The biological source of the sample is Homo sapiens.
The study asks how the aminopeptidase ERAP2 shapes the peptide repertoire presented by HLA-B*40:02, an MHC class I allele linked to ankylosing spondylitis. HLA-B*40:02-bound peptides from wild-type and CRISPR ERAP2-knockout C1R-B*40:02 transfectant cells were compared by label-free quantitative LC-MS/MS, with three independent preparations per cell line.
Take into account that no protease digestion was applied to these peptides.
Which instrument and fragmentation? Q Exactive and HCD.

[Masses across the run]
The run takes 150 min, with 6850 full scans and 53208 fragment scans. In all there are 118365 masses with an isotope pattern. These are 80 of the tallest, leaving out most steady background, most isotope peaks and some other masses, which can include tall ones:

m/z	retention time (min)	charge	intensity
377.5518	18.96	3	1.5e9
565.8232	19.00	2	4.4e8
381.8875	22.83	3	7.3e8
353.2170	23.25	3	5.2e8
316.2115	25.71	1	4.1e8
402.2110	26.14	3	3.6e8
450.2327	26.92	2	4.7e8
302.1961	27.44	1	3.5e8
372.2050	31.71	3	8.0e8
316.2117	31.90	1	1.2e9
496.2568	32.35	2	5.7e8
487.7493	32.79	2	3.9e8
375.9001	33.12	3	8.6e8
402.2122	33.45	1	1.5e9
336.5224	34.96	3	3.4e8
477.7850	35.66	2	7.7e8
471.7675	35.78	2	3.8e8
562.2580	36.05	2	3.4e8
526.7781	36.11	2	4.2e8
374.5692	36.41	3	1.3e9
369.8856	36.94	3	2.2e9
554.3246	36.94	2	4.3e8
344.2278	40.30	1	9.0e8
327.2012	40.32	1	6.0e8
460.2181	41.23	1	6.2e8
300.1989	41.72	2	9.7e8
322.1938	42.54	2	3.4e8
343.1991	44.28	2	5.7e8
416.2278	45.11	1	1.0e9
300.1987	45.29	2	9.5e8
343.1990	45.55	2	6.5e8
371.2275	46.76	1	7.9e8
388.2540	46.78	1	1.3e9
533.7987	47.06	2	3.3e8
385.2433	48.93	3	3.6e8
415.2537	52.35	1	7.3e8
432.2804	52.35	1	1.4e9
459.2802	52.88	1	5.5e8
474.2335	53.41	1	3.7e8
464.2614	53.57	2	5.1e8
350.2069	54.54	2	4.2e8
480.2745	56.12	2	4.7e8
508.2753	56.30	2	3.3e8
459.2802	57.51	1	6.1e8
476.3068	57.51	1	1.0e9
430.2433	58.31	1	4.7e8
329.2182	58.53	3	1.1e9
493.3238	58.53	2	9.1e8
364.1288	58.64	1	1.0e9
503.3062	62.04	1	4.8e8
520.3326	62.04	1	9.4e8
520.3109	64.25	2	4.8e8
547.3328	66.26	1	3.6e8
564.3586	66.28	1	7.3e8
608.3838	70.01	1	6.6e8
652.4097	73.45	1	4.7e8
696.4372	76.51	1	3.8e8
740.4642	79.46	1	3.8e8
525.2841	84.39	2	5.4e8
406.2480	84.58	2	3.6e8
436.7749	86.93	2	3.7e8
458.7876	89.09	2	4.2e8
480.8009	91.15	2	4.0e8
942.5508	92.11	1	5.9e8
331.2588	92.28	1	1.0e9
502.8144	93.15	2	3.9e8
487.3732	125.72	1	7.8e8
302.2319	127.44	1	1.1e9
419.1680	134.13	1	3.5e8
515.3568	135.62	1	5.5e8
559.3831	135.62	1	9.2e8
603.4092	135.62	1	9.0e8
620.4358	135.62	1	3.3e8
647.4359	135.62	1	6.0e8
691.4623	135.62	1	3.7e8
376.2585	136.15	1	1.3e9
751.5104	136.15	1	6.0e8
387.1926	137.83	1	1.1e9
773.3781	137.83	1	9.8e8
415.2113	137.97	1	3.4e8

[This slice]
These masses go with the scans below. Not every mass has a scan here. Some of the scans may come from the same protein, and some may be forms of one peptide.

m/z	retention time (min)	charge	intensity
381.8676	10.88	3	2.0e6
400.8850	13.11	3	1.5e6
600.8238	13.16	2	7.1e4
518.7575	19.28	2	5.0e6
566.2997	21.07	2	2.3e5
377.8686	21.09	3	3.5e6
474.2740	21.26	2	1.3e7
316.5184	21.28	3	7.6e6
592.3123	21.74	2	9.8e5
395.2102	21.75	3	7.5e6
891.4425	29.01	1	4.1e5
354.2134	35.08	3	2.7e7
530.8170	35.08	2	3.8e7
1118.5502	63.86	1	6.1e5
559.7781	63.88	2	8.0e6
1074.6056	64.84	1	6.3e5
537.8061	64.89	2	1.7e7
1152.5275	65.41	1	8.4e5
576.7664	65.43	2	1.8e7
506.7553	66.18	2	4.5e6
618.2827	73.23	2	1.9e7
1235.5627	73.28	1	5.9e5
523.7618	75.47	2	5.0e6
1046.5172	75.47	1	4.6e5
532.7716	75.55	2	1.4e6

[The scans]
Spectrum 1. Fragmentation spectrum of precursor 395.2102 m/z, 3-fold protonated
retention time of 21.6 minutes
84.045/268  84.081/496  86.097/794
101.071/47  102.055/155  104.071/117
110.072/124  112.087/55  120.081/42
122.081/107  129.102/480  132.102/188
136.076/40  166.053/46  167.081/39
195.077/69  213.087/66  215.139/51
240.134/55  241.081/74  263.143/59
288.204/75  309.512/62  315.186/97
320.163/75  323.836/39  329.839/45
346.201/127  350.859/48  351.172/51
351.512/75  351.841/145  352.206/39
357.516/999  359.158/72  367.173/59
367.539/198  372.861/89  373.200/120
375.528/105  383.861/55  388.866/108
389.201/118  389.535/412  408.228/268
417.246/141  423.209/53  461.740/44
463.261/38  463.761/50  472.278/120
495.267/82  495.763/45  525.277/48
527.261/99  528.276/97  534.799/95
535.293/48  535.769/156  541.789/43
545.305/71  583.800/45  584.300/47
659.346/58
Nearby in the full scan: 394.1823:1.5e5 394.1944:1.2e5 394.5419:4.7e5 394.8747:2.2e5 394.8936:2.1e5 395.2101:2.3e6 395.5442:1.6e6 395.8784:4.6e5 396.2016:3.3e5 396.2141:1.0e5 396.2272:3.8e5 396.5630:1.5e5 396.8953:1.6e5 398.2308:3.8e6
ID: (pyro)-QEKRNQERL - confident
From: Putative RNA-binding protein Luc7-like 2 (LUC7L2, Q9Y383)
Peak labels: 86.097 immonium L/I, 84.081 immonium K-NH3, 389.535 p-NH3(3+), 408.228 y6(2+), 84.045 a1, 132.102 y1, 102.055 immonium E, 417.246 y3, 472.278 y7(2+), 389.201 p-H2O(3+), 528.276 y4-NH3, 315.186 y7(3+), 288.204 y2, 320.163 b5(2+), 241.081 b2, 545.305 y4, 213.087 a2, 263.143 b4(2+), 659.346 y5, 112.087 immonium R-NH3, 351.172 b3-H2O, 463.761 y7-NH3(2+), 525.277 b4, 101.071 immonium Q

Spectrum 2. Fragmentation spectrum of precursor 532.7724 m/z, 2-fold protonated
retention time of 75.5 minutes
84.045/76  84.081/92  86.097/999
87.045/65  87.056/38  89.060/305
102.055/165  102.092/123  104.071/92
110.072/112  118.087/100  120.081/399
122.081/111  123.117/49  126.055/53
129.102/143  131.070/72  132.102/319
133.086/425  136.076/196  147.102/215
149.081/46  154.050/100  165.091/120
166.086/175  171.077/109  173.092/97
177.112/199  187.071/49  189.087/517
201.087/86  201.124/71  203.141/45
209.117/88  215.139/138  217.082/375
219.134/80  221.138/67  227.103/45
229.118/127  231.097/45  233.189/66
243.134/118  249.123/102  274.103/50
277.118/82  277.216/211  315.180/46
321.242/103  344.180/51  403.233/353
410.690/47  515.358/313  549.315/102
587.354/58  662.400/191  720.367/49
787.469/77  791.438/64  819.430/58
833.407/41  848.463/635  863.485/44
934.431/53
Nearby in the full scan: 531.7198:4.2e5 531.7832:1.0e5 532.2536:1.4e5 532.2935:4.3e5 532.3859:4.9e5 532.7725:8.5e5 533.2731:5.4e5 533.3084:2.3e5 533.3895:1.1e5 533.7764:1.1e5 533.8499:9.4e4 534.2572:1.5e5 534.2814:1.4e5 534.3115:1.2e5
ID: SEGEIRFNL - confident
From: Ubiquitin carboxyl-terminal hydrolase isozyme L5 (UCHL5, Q9Y5K5)
Peak labels: 86.097 immonium L/I, 848.463 y7, 189.087 a2, 120.081 immonium F, 217.082 b2, 132.102 y1, 662.400 y5, 102.055 immonium E, 229.118 y2-NH3, 549.315 y4, 84.045 immonium E-H2O, 791.438 y6, 274.103 b3, 87.056 immonium N

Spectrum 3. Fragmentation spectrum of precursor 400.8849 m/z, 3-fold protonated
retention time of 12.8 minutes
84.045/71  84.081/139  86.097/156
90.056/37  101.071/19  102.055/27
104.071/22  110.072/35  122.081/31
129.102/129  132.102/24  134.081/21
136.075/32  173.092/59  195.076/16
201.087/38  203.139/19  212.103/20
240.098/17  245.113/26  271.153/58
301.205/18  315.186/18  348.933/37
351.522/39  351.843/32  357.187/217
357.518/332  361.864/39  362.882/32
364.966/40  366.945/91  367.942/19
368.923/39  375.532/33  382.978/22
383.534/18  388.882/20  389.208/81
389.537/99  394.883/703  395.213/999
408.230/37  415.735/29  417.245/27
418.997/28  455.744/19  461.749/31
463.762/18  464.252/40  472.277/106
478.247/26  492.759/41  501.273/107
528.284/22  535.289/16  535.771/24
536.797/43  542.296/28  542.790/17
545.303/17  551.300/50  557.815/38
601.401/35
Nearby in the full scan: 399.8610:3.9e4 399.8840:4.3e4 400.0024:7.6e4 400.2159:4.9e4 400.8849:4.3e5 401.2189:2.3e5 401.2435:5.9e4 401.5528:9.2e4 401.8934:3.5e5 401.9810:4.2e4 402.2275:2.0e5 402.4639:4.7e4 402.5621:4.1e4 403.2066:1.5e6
Relative to scan 1, this peptide measures about 17.02 Da heavier. Shared peaks include that scan's y1, y3, y4, y6(2+), y7(2+) and y7(3+). Moved by the same mass: that scan's b4 to 542.296.
ID: QEKRNQERL - confident
From: Putative RNA-binding protein Luc7-like 2 (LUC7L2, Q9Y383)
Peak labels: 395.213 p-NH3(3+), 394.883 p-H2O(3+), 86.097 immonium L/I, 84.081 immonium K-NH3, 472.277 y7(2+), 84.045 immonium E-H2O, 271.153 int RN, 536.797 y8(2+), 408.230 y6(2+), 542.296 b4, 417.245 y3, 102.055 immonium E, 132.102 y1, 528.284 y4-NH3, 101.071 a1, 463.762 y7-NH3(2+), 315.186 y7(3+), 545.303 y4, 240.098 b2-H2O

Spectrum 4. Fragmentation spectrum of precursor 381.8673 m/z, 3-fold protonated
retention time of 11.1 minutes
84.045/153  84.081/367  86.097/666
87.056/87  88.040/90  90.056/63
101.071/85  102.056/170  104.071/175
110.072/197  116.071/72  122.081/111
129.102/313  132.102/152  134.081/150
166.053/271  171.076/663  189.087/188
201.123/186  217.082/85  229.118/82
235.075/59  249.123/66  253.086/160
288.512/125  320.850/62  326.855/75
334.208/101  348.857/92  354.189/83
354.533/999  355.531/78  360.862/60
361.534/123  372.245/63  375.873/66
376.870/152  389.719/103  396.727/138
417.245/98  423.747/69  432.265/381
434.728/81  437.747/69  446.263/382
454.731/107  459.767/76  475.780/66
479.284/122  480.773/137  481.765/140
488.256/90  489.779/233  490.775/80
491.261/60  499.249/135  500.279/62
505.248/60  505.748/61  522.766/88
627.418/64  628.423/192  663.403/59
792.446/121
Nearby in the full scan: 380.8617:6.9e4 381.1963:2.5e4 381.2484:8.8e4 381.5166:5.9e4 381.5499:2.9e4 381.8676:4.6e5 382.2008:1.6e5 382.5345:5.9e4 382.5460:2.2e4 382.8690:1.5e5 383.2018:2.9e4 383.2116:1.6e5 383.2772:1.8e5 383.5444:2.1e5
ID: VEKRHQISM(ox) - fairly confident
From: DENN domain-containing protein 2D (DENND2D, Q9H6A0)
Peak labels: 86.097 immonium L/I, 446.263 b7(2+), 84.081 immonium K-NH3, 166.053 y1, 489.779 b8(2+), 110.072 immonium H, 189.087 y2-CH4SO, 201.123 a2, 102.056 immonium E, 253.086 y2, 84.045 immonium E-H2O, 480.773 b8-H2O(2+), 389.719 b6(2+), 522.766 y8(2+), 101.071 immonium Q, 229.118 b2, 437.747 b7-NH3(2+), 235.075 y2-H2O

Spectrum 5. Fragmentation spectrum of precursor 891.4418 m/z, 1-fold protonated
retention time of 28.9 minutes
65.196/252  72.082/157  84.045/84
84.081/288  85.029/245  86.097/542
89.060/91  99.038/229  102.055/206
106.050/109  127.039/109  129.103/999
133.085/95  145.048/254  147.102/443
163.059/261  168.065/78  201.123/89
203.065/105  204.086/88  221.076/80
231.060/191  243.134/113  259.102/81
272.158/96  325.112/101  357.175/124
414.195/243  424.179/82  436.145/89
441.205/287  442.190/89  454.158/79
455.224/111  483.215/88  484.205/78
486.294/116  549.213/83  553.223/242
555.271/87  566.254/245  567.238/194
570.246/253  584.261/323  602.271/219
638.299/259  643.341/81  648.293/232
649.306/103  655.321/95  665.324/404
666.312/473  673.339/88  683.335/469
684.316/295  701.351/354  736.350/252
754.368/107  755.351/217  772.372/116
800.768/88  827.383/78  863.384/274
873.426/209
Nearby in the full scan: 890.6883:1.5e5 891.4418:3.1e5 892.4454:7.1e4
ID: LENGSTVAT - confident
From: Neurabin-2 (PPP1R9B, Q96SB3)
Peak labels: 86.097 immonium L/I, 683.335 b7-H2O, 701.351 b7, 584.261 b6-H2O, 684.316 b7-NH3, 414.195 b4, 602.271 b6, 755.351 b8-NH3, 873.426 p-H2O, 102.055 immonium E, 72.082 immonium V, 357.175 b3, 772.372 b8, 243.134 b2, 754.368 b8-H2O, 649.306 y7, 272.158 y3-H2O, 483.215 b5-H2O, 84.045 immonium E-H2O, 259.102 int NGS, 484.205 b5-NH3

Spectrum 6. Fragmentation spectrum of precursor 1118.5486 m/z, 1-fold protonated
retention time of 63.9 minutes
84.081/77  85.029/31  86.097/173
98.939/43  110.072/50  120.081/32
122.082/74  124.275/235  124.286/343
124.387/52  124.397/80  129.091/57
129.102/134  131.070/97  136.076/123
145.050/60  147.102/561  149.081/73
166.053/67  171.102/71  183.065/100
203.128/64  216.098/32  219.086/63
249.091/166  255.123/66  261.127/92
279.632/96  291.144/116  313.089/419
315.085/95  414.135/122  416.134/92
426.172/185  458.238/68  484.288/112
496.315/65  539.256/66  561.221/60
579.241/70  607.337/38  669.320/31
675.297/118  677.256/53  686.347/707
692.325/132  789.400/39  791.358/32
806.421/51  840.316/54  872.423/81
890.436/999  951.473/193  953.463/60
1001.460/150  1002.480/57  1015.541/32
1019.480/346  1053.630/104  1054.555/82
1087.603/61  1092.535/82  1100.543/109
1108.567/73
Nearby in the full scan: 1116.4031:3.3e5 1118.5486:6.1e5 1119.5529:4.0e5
ID: VEVRSDWEV - confident
From: Eukaryotic translation initiation factor 3 subunit D (EIF3D, O15371)
Peak labels: 890.436 y7, 686.347 b6, 1019.480 y8, 1001.460 b8, 484.288 b4, 1100.543 p-H2O, 872.423 b7, 458.238 int VRSD, 791.358 y6, 669.320 b6-NH3

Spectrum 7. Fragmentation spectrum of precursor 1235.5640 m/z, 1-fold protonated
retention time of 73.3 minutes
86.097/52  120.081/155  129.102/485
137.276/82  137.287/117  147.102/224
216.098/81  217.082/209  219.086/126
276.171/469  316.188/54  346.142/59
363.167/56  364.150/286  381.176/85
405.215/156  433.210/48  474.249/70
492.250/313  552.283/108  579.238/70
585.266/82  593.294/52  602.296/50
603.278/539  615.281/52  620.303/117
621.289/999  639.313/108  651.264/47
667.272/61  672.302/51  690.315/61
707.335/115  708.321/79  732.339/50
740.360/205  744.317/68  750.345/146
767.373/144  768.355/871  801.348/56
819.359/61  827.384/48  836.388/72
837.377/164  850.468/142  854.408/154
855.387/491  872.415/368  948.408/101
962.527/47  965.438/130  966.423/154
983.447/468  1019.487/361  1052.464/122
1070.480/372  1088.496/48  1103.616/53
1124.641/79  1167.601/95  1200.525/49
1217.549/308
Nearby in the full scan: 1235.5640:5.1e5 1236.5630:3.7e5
ID: SEFKEFSQSF - confident
From: Ubiquitin carboxyl-terminal hydrolase isozyme L5 (UCHL5, Q9Y5K5)
Peak labels: 621.289 b5, 768.355 b6, 603.278 b5-H2O, 855.387 b7, 276.171 int FK, 983.447 b8, 1070.480 b9, 872.415 y7, 1019.487 y8, 492.250 b4, 1217.549 p-H2O, 364.150 b3, 217.082 b2, 740.360 a6, 837.377 b7-H2O, 405.215 int EFK, 120.081 immonium F, 854.408 y7-H2O, 966.423 b8-NH3, 750.345 b6-H2O, 965.438 b8-H2O, 1052.464 b9-H2O, 552.283 int FKEF, 381.176 y3, 216.098 int SQ, 744.317 y6, 363.167 y3-H2O, 615.281 y5, 593.294 a5

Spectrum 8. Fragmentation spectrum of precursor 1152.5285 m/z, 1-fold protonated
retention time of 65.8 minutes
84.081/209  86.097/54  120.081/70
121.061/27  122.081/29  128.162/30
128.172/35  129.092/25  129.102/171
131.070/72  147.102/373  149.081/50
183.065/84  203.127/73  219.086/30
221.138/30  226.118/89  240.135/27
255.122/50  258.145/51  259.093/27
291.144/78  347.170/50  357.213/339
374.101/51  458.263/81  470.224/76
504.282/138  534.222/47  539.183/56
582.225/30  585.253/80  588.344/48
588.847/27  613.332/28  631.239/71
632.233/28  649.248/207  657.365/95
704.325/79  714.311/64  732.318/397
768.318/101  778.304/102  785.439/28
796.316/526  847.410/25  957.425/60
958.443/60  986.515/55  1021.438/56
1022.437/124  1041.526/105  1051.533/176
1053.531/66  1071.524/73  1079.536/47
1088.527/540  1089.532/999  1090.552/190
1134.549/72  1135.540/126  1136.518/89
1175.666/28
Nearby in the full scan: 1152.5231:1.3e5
ID: KEEM(ox)DFPQL - confident
From: Eukaryotic translation initiation factor 3 subunit D (EIF3D, O15371)
Peak labels: 1088.527 p-CH4SO, 796.316 b6, 732.318 b6-CH4SO, 357.213 y3, 84.081 immonium K-NH3, 649.248 b5, 504.282 y4, 778.304 b6-H2O, 768.318 a6, 585.253 b5-CH4SO, 470.224 b4-CH4SO, 631.239 b5-H2O, 120.081 immonium F, 957.425 b8-CH4SO, 539.183 int EM(ox)DF, 1021.438 b8, 86.097 immonium L/I, 258.145 b2, 534.222 b4

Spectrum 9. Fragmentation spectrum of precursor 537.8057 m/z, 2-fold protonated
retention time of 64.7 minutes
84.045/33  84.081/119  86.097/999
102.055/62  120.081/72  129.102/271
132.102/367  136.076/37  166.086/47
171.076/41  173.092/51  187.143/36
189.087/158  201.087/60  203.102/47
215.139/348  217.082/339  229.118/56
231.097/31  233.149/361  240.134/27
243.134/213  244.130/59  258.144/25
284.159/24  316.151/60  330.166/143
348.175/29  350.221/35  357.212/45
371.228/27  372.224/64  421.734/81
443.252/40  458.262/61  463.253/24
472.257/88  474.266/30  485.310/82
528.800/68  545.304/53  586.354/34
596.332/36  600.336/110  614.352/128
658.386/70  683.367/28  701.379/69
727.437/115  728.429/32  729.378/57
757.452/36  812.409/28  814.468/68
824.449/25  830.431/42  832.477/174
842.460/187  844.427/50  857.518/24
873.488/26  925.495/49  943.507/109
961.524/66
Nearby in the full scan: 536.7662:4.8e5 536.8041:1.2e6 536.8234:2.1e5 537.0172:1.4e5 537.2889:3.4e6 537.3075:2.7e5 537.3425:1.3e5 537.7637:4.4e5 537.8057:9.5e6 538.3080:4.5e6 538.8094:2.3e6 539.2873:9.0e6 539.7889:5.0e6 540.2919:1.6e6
ID: LEKSGVLDTL - confident
From: c-Myc-binding protein (MYCBP, Q99417)
Peak labels: 86.097 immonium L/I, 132.102 y1, 233.149 y2, 215.139 a2, 217.082 int DT, 243.134 b2, 842.460 b8, 832.477 y8, 189.087 int DT-CO, 330.166 y3-H2O, 614.352 b6, 84.081 immonium K-NH3, 727.437 b7, 943.507 b9, 472.257 b9(2+), 421.734 b8(2+), 528.800 p-H2O(2+), 814.468 y8-H2O, 961.524 y9, 372.224 int KSGV, 102.055 immonium E, 458.262 b4, 244.130 int SGV, 229.118 int LD, 925.495 b9-H2O, 357.212 int SGVL, 443.252 y4-H2O, 586.354 a6, 84.045 immonium E-H2O, 348.175 y3, 371.228 b3, 824.449 b8-H2O, 258.144 b5(2+), 463.253 b9-H2O(2+)

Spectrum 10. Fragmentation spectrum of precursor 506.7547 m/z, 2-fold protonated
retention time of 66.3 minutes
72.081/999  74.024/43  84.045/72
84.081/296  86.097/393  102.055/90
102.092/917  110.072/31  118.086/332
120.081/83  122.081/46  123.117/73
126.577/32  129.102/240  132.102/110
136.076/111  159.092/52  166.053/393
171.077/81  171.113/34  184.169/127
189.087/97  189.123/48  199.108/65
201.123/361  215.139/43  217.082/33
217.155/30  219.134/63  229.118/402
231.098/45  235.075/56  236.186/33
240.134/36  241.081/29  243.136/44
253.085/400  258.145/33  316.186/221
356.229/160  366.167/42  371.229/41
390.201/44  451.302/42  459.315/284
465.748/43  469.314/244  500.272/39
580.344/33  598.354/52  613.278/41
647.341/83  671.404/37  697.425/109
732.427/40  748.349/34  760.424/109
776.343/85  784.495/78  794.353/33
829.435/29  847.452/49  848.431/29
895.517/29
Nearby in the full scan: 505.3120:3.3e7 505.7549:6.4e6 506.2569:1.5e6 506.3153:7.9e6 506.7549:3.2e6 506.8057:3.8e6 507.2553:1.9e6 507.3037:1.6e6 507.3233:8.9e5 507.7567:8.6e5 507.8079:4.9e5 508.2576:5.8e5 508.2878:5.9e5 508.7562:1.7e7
ID: KELEFLSM(ox) - confident
From: Acidic leucine-rich nuclear phosphoprotein 32 family member E (ANP32E, Q9BTT0)
Peak labels: 253.085 y2, 86.097 immonium L/I, 166.053 y1, 84.081 immonium K-NH3, 760.424 b6, 189.087 y2-CH4SO, 102.055 immonium E, 120.081 immonium F, 647.341 b5, 84.045 immonium E-H2O, 235.075 y2-H2O, 847.452 b7, 390.201 int LEF, 366.167 y3, 371.229 b3, 732.427 a6, 500.272 b4, 240.134 b2-H2O, 258.145 b2

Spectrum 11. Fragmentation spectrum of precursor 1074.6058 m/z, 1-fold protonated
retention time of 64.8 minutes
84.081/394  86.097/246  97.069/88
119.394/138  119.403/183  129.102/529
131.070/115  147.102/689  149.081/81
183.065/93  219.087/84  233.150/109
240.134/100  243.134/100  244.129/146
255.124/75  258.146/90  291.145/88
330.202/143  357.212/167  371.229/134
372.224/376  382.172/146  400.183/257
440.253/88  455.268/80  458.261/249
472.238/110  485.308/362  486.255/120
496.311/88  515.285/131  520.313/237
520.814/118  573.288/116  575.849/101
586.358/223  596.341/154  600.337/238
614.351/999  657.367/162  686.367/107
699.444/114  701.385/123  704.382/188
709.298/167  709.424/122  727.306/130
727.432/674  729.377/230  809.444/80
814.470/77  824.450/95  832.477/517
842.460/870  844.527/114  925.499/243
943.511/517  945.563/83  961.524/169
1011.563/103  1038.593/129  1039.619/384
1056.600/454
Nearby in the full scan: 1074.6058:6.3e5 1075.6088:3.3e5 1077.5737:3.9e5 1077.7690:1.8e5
Same neutral mass as scan 9, at another charge and at about the same time. The peaks in common include scan 9's b4, b6, b7, b8, b9, y2, y8 and y9.
ID: LEKSGVLDTL - confident
From: c-Myc-binding protein (MYCBP, Q99417)
Peak labels: 614.351 b6, 842.460 b8, 727.432 b7, 832.477 y8, 943.511 b9, 1056.600 p-H2O, 84.081 immonium K-NH3, 372.224 int KSGV, 458.261 b4, 86.097 immonium L/I, 925.499 b9-H2O, 586.358 a6, 704.382 y7, 961.524 y9, 357.212 int SGVL, 596.341 b6-H2O, 244.129 int SGV, 371.229 b3, 515.285 b5, 709.424 b7-H2O, 699.444 a7, 233.150 y2, 686.367 y7-H2O, 240.134 int EK-H2O, 243.134 b2, 824.450 b8-H2O, 258.146 int EK, 814.470 y8-H2O

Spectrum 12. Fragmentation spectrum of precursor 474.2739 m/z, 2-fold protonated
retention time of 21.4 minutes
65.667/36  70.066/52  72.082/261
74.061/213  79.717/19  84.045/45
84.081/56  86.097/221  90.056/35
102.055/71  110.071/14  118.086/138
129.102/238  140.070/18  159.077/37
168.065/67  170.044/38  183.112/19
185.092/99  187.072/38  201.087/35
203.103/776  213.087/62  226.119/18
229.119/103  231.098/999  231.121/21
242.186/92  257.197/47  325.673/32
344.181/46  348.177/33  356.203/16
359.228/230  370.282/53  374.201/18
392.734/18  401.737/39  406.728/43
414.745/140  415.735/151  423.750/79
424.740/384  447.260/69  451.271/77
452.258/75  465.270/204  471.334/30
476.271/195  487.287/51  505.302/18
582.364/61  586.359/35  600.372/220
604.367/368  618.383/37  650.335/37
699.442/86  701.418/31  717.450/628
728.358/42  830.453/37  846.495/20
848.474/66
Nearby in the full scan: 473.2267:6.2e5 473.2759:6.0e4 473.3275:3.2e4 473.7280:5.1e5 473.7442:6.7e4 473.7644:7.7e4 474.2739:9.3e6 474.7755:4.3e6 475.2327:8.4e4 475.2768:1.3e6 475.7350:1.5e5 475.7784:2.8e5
ID: TEIKKTEV - confident
From: RuvB-like 1 (RUVBL1, Q9Y265)
Peak labels: 231.098 b2, 203.103 a2, 717.450 y6, 604.367 y5, 72.082 immonium V, 359.228 y6(2+), 86.097 immonium L/I, 600.372 b5, 74.061 a1, 465.270 p-H2O(2+), 476.271 y4, 415.735 b7(2+), 414.745 y7-H2O(2+), 118.086 y1, 229.119 y2-H2O, 242.186 int IK, 699.442 y6-H2O, 423.750 y7(2+), 102.055 immonium E, 213.087 b2-H2O, 582.364 b5-H2O, 84.081 immonium K-NH3, 370.282 int IKK, 487.287 int KKTE, 257.197 int KK, 344.181 b3, 84.045 immonium E-H2O, 406.728 b7-H2O(2+), 586.359 y5-H2O, 348.177 y3, 701.418 b6, 846.495 y7

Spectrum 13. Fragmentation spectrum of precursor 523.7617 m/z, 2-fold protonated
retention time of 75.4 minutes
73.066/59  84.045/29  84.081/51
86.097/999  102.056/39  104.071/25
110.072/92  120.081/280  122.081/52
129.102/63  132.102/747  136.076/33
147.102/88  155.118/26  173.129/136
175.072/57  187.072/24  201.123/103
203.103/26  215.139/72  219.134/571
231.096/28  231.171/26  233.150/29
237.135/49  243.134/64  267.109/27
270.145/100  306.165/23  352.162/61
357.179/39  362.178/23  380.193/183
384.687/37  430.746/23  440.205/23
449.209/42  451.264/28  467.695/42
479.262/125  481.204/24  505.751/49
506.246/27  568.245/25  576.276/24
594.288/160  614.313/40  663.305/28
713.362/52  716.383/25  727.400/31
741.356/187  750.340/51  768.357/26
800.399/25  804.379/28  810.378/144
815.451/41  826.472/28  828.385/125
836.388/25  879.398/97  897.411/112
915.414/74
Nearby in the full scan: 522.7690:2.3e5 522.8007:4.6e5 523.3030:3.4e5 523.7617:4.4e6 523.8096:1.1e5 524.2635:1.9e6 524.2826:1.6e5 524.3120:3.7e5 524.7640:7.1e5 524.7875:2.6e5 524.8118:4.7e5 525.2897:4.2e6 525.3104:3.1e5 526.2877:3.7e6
ID: LEHVDFSSL - confident
From: DENN domain-containing protein 2D (DENND2D, Q9H6A0)
Peak labels: 86.097 immonium L/I, 132.102 y1, 219.134 y2, 120.081 immonium F, 741.356 b6, 380.193 b3, 594.288 b5, 810.378 b7-H2O, 828.385 b7, 479.262 b4, 897.411 b8-H2O, 201.123 y2-H2O, 110.072 immonium H, 915.414 b8, 215.139 a2, 243.134 b2, 352.162 int HVD, 175.072 int SS, 713.362 a6, 237.135 int HV, 449.209 b8-H2O(2+), 102.056 immonium E, 84.045 immonium E-H2O, 804.379 y7, 451.264 a4, 267.109 int EH, 576.276 b5-H2O, 481.204 int EHVD, 306.165 y3, 362.178 b3-H2O

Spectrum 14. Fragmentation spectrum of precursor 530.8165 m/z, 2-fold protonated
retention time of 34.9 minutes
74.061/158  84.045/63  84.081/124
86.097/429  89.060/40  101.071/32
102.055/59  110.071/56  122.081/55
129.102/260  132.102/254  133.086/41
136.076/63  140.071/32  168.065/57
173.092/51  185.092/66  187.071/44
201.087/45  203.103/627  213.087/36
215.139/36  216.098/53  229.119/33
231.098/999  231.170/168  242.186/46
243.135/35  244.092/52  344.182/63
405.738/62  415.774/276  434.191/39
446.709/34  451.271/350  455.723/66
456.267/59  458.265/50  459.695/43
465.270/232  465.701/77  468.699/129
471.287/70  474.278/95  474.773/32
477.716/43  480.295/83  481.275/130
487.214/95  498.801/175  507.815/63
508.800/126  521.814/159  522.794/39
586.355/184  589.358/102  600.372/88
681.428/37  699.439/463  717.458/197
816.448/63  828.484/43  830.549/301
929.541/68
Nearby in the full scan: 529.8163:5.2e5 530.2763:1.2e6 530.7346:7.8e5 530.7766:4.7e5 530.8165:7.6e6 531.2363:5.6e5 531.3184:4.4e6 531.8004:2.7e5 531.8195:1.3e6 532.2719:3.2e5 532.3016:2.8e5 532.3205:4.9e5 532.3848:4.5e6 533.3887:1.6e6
Relative to scan 12, this peptide measures about 113.09 Da heavier. Shared peaks include scan 12's b2, b3 and b5. Shifted by that mass, divided by the ion's charge: scan 12's y1 to 231.170 (y2 here), y4 to 589.358 (y5 here), y5 to 717.458 (y6 here), y6 to 830.549 (y7 here), y6(2+) to 415.774 (y7(2+) here).
ID: TEIKKTEVL - confident
From: RuvB-like 1 (RUVBL1, Q9Y265)
Peak labels: 231.098 b2, 203.103 a2, 699.439 y6-H2O, 86.097 immonium L/I, 830.549 y7, 415.774 y7(2+), 132.102 y1, 465.270 b8(2+), 717.458 y6, 231.170 y2, 521.814 p-H2O(2+), 74.061 a1, 84.081 immonium K-NH3, 589.358 y5, 600.372 b5, 480.295 y8(2+), 471.287 y8-H2O(2+), 929.541 b8, 84.045 immonium E-H2O, 344.182 b3, 456.267 b8-H2O(2+), 102.055 immonium E, 458.265 int KTEV, 242.186 int IK, 213.087 b2-H2O, 215.139 int EI-CO, 243.135 int EI, 229.119 int EV

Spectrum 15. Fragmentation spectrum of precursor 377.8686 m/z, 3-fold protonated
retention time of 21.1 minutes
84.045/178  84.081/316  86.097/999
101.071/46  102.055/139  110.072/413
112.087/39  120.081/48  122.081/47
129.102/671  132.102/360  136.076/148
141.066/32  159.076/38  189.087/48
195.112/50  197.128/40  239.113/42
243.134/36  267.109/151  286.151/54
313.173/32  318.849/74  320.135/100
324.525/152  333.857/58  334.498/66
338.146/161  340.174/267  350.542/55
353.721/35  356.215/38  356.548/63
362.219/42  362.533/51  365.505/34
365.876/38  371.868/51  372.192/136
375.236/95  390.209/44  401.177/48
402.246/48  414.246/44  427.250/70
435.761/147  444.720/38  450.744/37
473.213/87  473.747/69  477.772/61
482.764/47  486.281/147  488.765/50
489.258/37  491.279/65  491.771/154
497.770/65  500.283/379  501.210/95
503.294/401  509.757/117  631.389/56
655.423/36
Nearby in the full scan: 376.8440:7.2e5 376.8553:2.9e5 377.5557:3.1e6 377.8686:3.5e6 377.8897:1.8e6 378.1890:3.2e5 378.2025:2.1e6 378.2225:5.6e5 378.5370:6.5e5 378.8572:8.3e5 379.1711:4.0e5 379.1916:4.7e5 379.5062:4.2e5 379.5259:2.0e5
ID: HEAYKQRSL - confident
From: Ribosyldihydronicotinamide dehydrogenase [quinone] (NQO2, P16083)
Peak labels: 86.097 immonium L/I, 110.072 immonium H, 503.294 y4, 132.102 y1, 84.081 immonium K-NH3, 84.045 immonium E-H2O, 338.146 b3, 267.109 b2, 136.076 immonium Y, 102.055 immonium E, 372.192 p-NH3(3+), 320.135 b3-H2O, 375.236 y3, 501.210 b4, 473.213 a4, 497.770 y8(2+), 631.389 y5, 371.868 p-H2O(3+), 488.765 y8-H2O(2+), 101.071 immonium Q, 239.113 a2, 112.087 immonium R-NH3, 489.258 y8-NH3(2+)

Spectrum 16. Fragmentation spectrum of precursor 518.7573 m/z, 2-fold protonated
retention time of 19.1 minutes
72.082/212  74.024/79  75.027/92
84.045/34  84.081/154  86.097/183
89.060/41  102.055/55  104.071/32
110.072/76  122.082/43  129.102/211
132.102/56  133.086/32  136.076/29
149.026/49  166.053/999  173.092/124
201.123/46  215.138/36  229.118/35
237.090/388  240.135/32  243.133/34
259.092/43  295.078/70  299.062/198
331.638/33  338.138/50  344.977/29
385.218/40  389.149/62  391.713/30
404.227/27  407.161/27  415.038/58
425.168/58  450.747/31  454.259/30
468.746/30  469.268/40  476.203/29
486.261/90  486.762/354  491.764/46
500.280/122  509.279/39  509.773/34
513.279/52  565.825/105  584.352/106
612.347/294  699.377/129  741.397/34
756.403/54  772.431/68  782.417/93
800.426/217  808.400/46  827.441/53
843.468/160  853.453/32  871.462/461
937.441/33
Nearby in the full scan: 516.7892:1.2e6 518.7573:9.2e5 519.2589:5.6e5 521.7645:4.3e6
ID: VERQVSTAM(ox) - confident
From: Mitofusin-2 (MFN2, O95140)
Peak labels: 166.053 y1, 871.462 b8, 237.090 y2, 486.762 p-CH4SO(2+), 612.347 b5, 800.426 b7, 72.082 immonium V, 843.468 a8, 699.377 b6, 173.092 y2-CH4SO, 584.352 a5, 782.417 b7-H2O, 772.431 a7, 425.168 y4, 102.055 immonium E, 513.279 b4, 338.138 y3, 808.400 y7, 201.123 a2, 385.218 b3, 229.118 b2, 84.045 immonium E-H2O, 937.441 y8, 853.453 b8-H2O, 391.713 b7-H2O(2+), 407.161 y4-H2O

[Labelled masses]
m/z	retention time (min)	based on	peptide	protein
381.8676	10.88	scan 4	VEKRHQISM(ox)	DENND2D
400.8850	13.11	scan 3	QEKRNQERL	LUC7L2
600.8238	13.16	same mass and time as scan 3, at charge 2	QEKRNQERL	LUC7L2
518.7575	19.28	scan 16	VERQVSTAM(ox)	MFN2
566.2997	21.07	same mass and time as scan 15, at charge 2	HEAYKQRSL	NQO2
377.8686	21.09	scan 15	HEAYKQRSL	NQO2
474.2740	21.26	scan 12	TEIKKTEV	RUVBL1
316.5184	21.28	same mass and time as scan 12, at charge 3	TEIKKTEV	RUVBL1
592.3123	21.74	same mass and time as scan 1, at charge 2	(pyro)-QEKRNQERL	LUC7L2
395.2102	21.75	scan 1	(pyro)-QEKRNQERL	LUC7L2
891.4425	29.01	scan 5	LENGSTVAT	PPP1R9B
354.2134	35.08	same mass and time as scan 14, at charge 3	TEIKKTEVL	RUVBL1
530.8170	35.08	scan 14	TEIKKTEVL	RUVBL1
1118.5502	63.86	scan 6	VEVRSDWEV	EIF3D
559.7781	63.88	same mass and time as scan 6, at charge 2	VEVRSDWEV	EIF3D
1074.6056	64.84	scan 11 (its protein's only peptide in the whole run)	LEKSGVLDTL	MYCBP (rests on one peptide)
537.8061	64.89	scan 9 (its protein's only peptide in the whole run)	LEKSGVLDTL	MYCBP (rests on one peptide)
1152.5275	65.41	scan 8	KEEM(ox)DFPQL	EIF3D
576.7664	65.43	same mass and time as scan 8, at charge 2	KEEM(ox)DFPQL	EIF3D
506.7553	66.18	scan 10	KELEFLSM(ox)	ANP32E
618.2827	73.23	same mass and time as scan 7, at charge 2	SEFKEFSQSF	UCHL5
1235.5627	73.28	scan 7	SEFKEFSQSF	UCHL5
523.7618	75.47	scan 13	LEHVDFSSL	DENND2D
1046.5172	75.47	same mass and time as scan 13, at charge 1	LEHVDFSSL	DENND2D
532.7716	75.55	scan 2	SEGEIRFNL	UCHL5

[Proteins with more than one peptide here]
- Scans 2 and 7: 2 peptides of Ubiquitin carboxyl-terminal hydrolase isozyme L5 (UCHL5, Q9Y5K5). These scans cover residues 112-121 and 212-220 of its 329 residues.
- Scans 4 and 13: 2 peptides of DENN domain-containing protein 2D (DENND2D, Q9H6A0). These scans cover residues 173-181 and 227-235 of its 471 residues.
- Scans 6 and 8: 2 peptides of Eukaryotic translation initiation factor 3 subunit D (EIF3D, O15371). These scans cover residues 162-179 of its 548 residues.
- Scans 12 and 14: 2 peptides of RuvB-like 1 (RUVBL1, Q9Y265). These scans cover residues 104-112 of its 456 residues.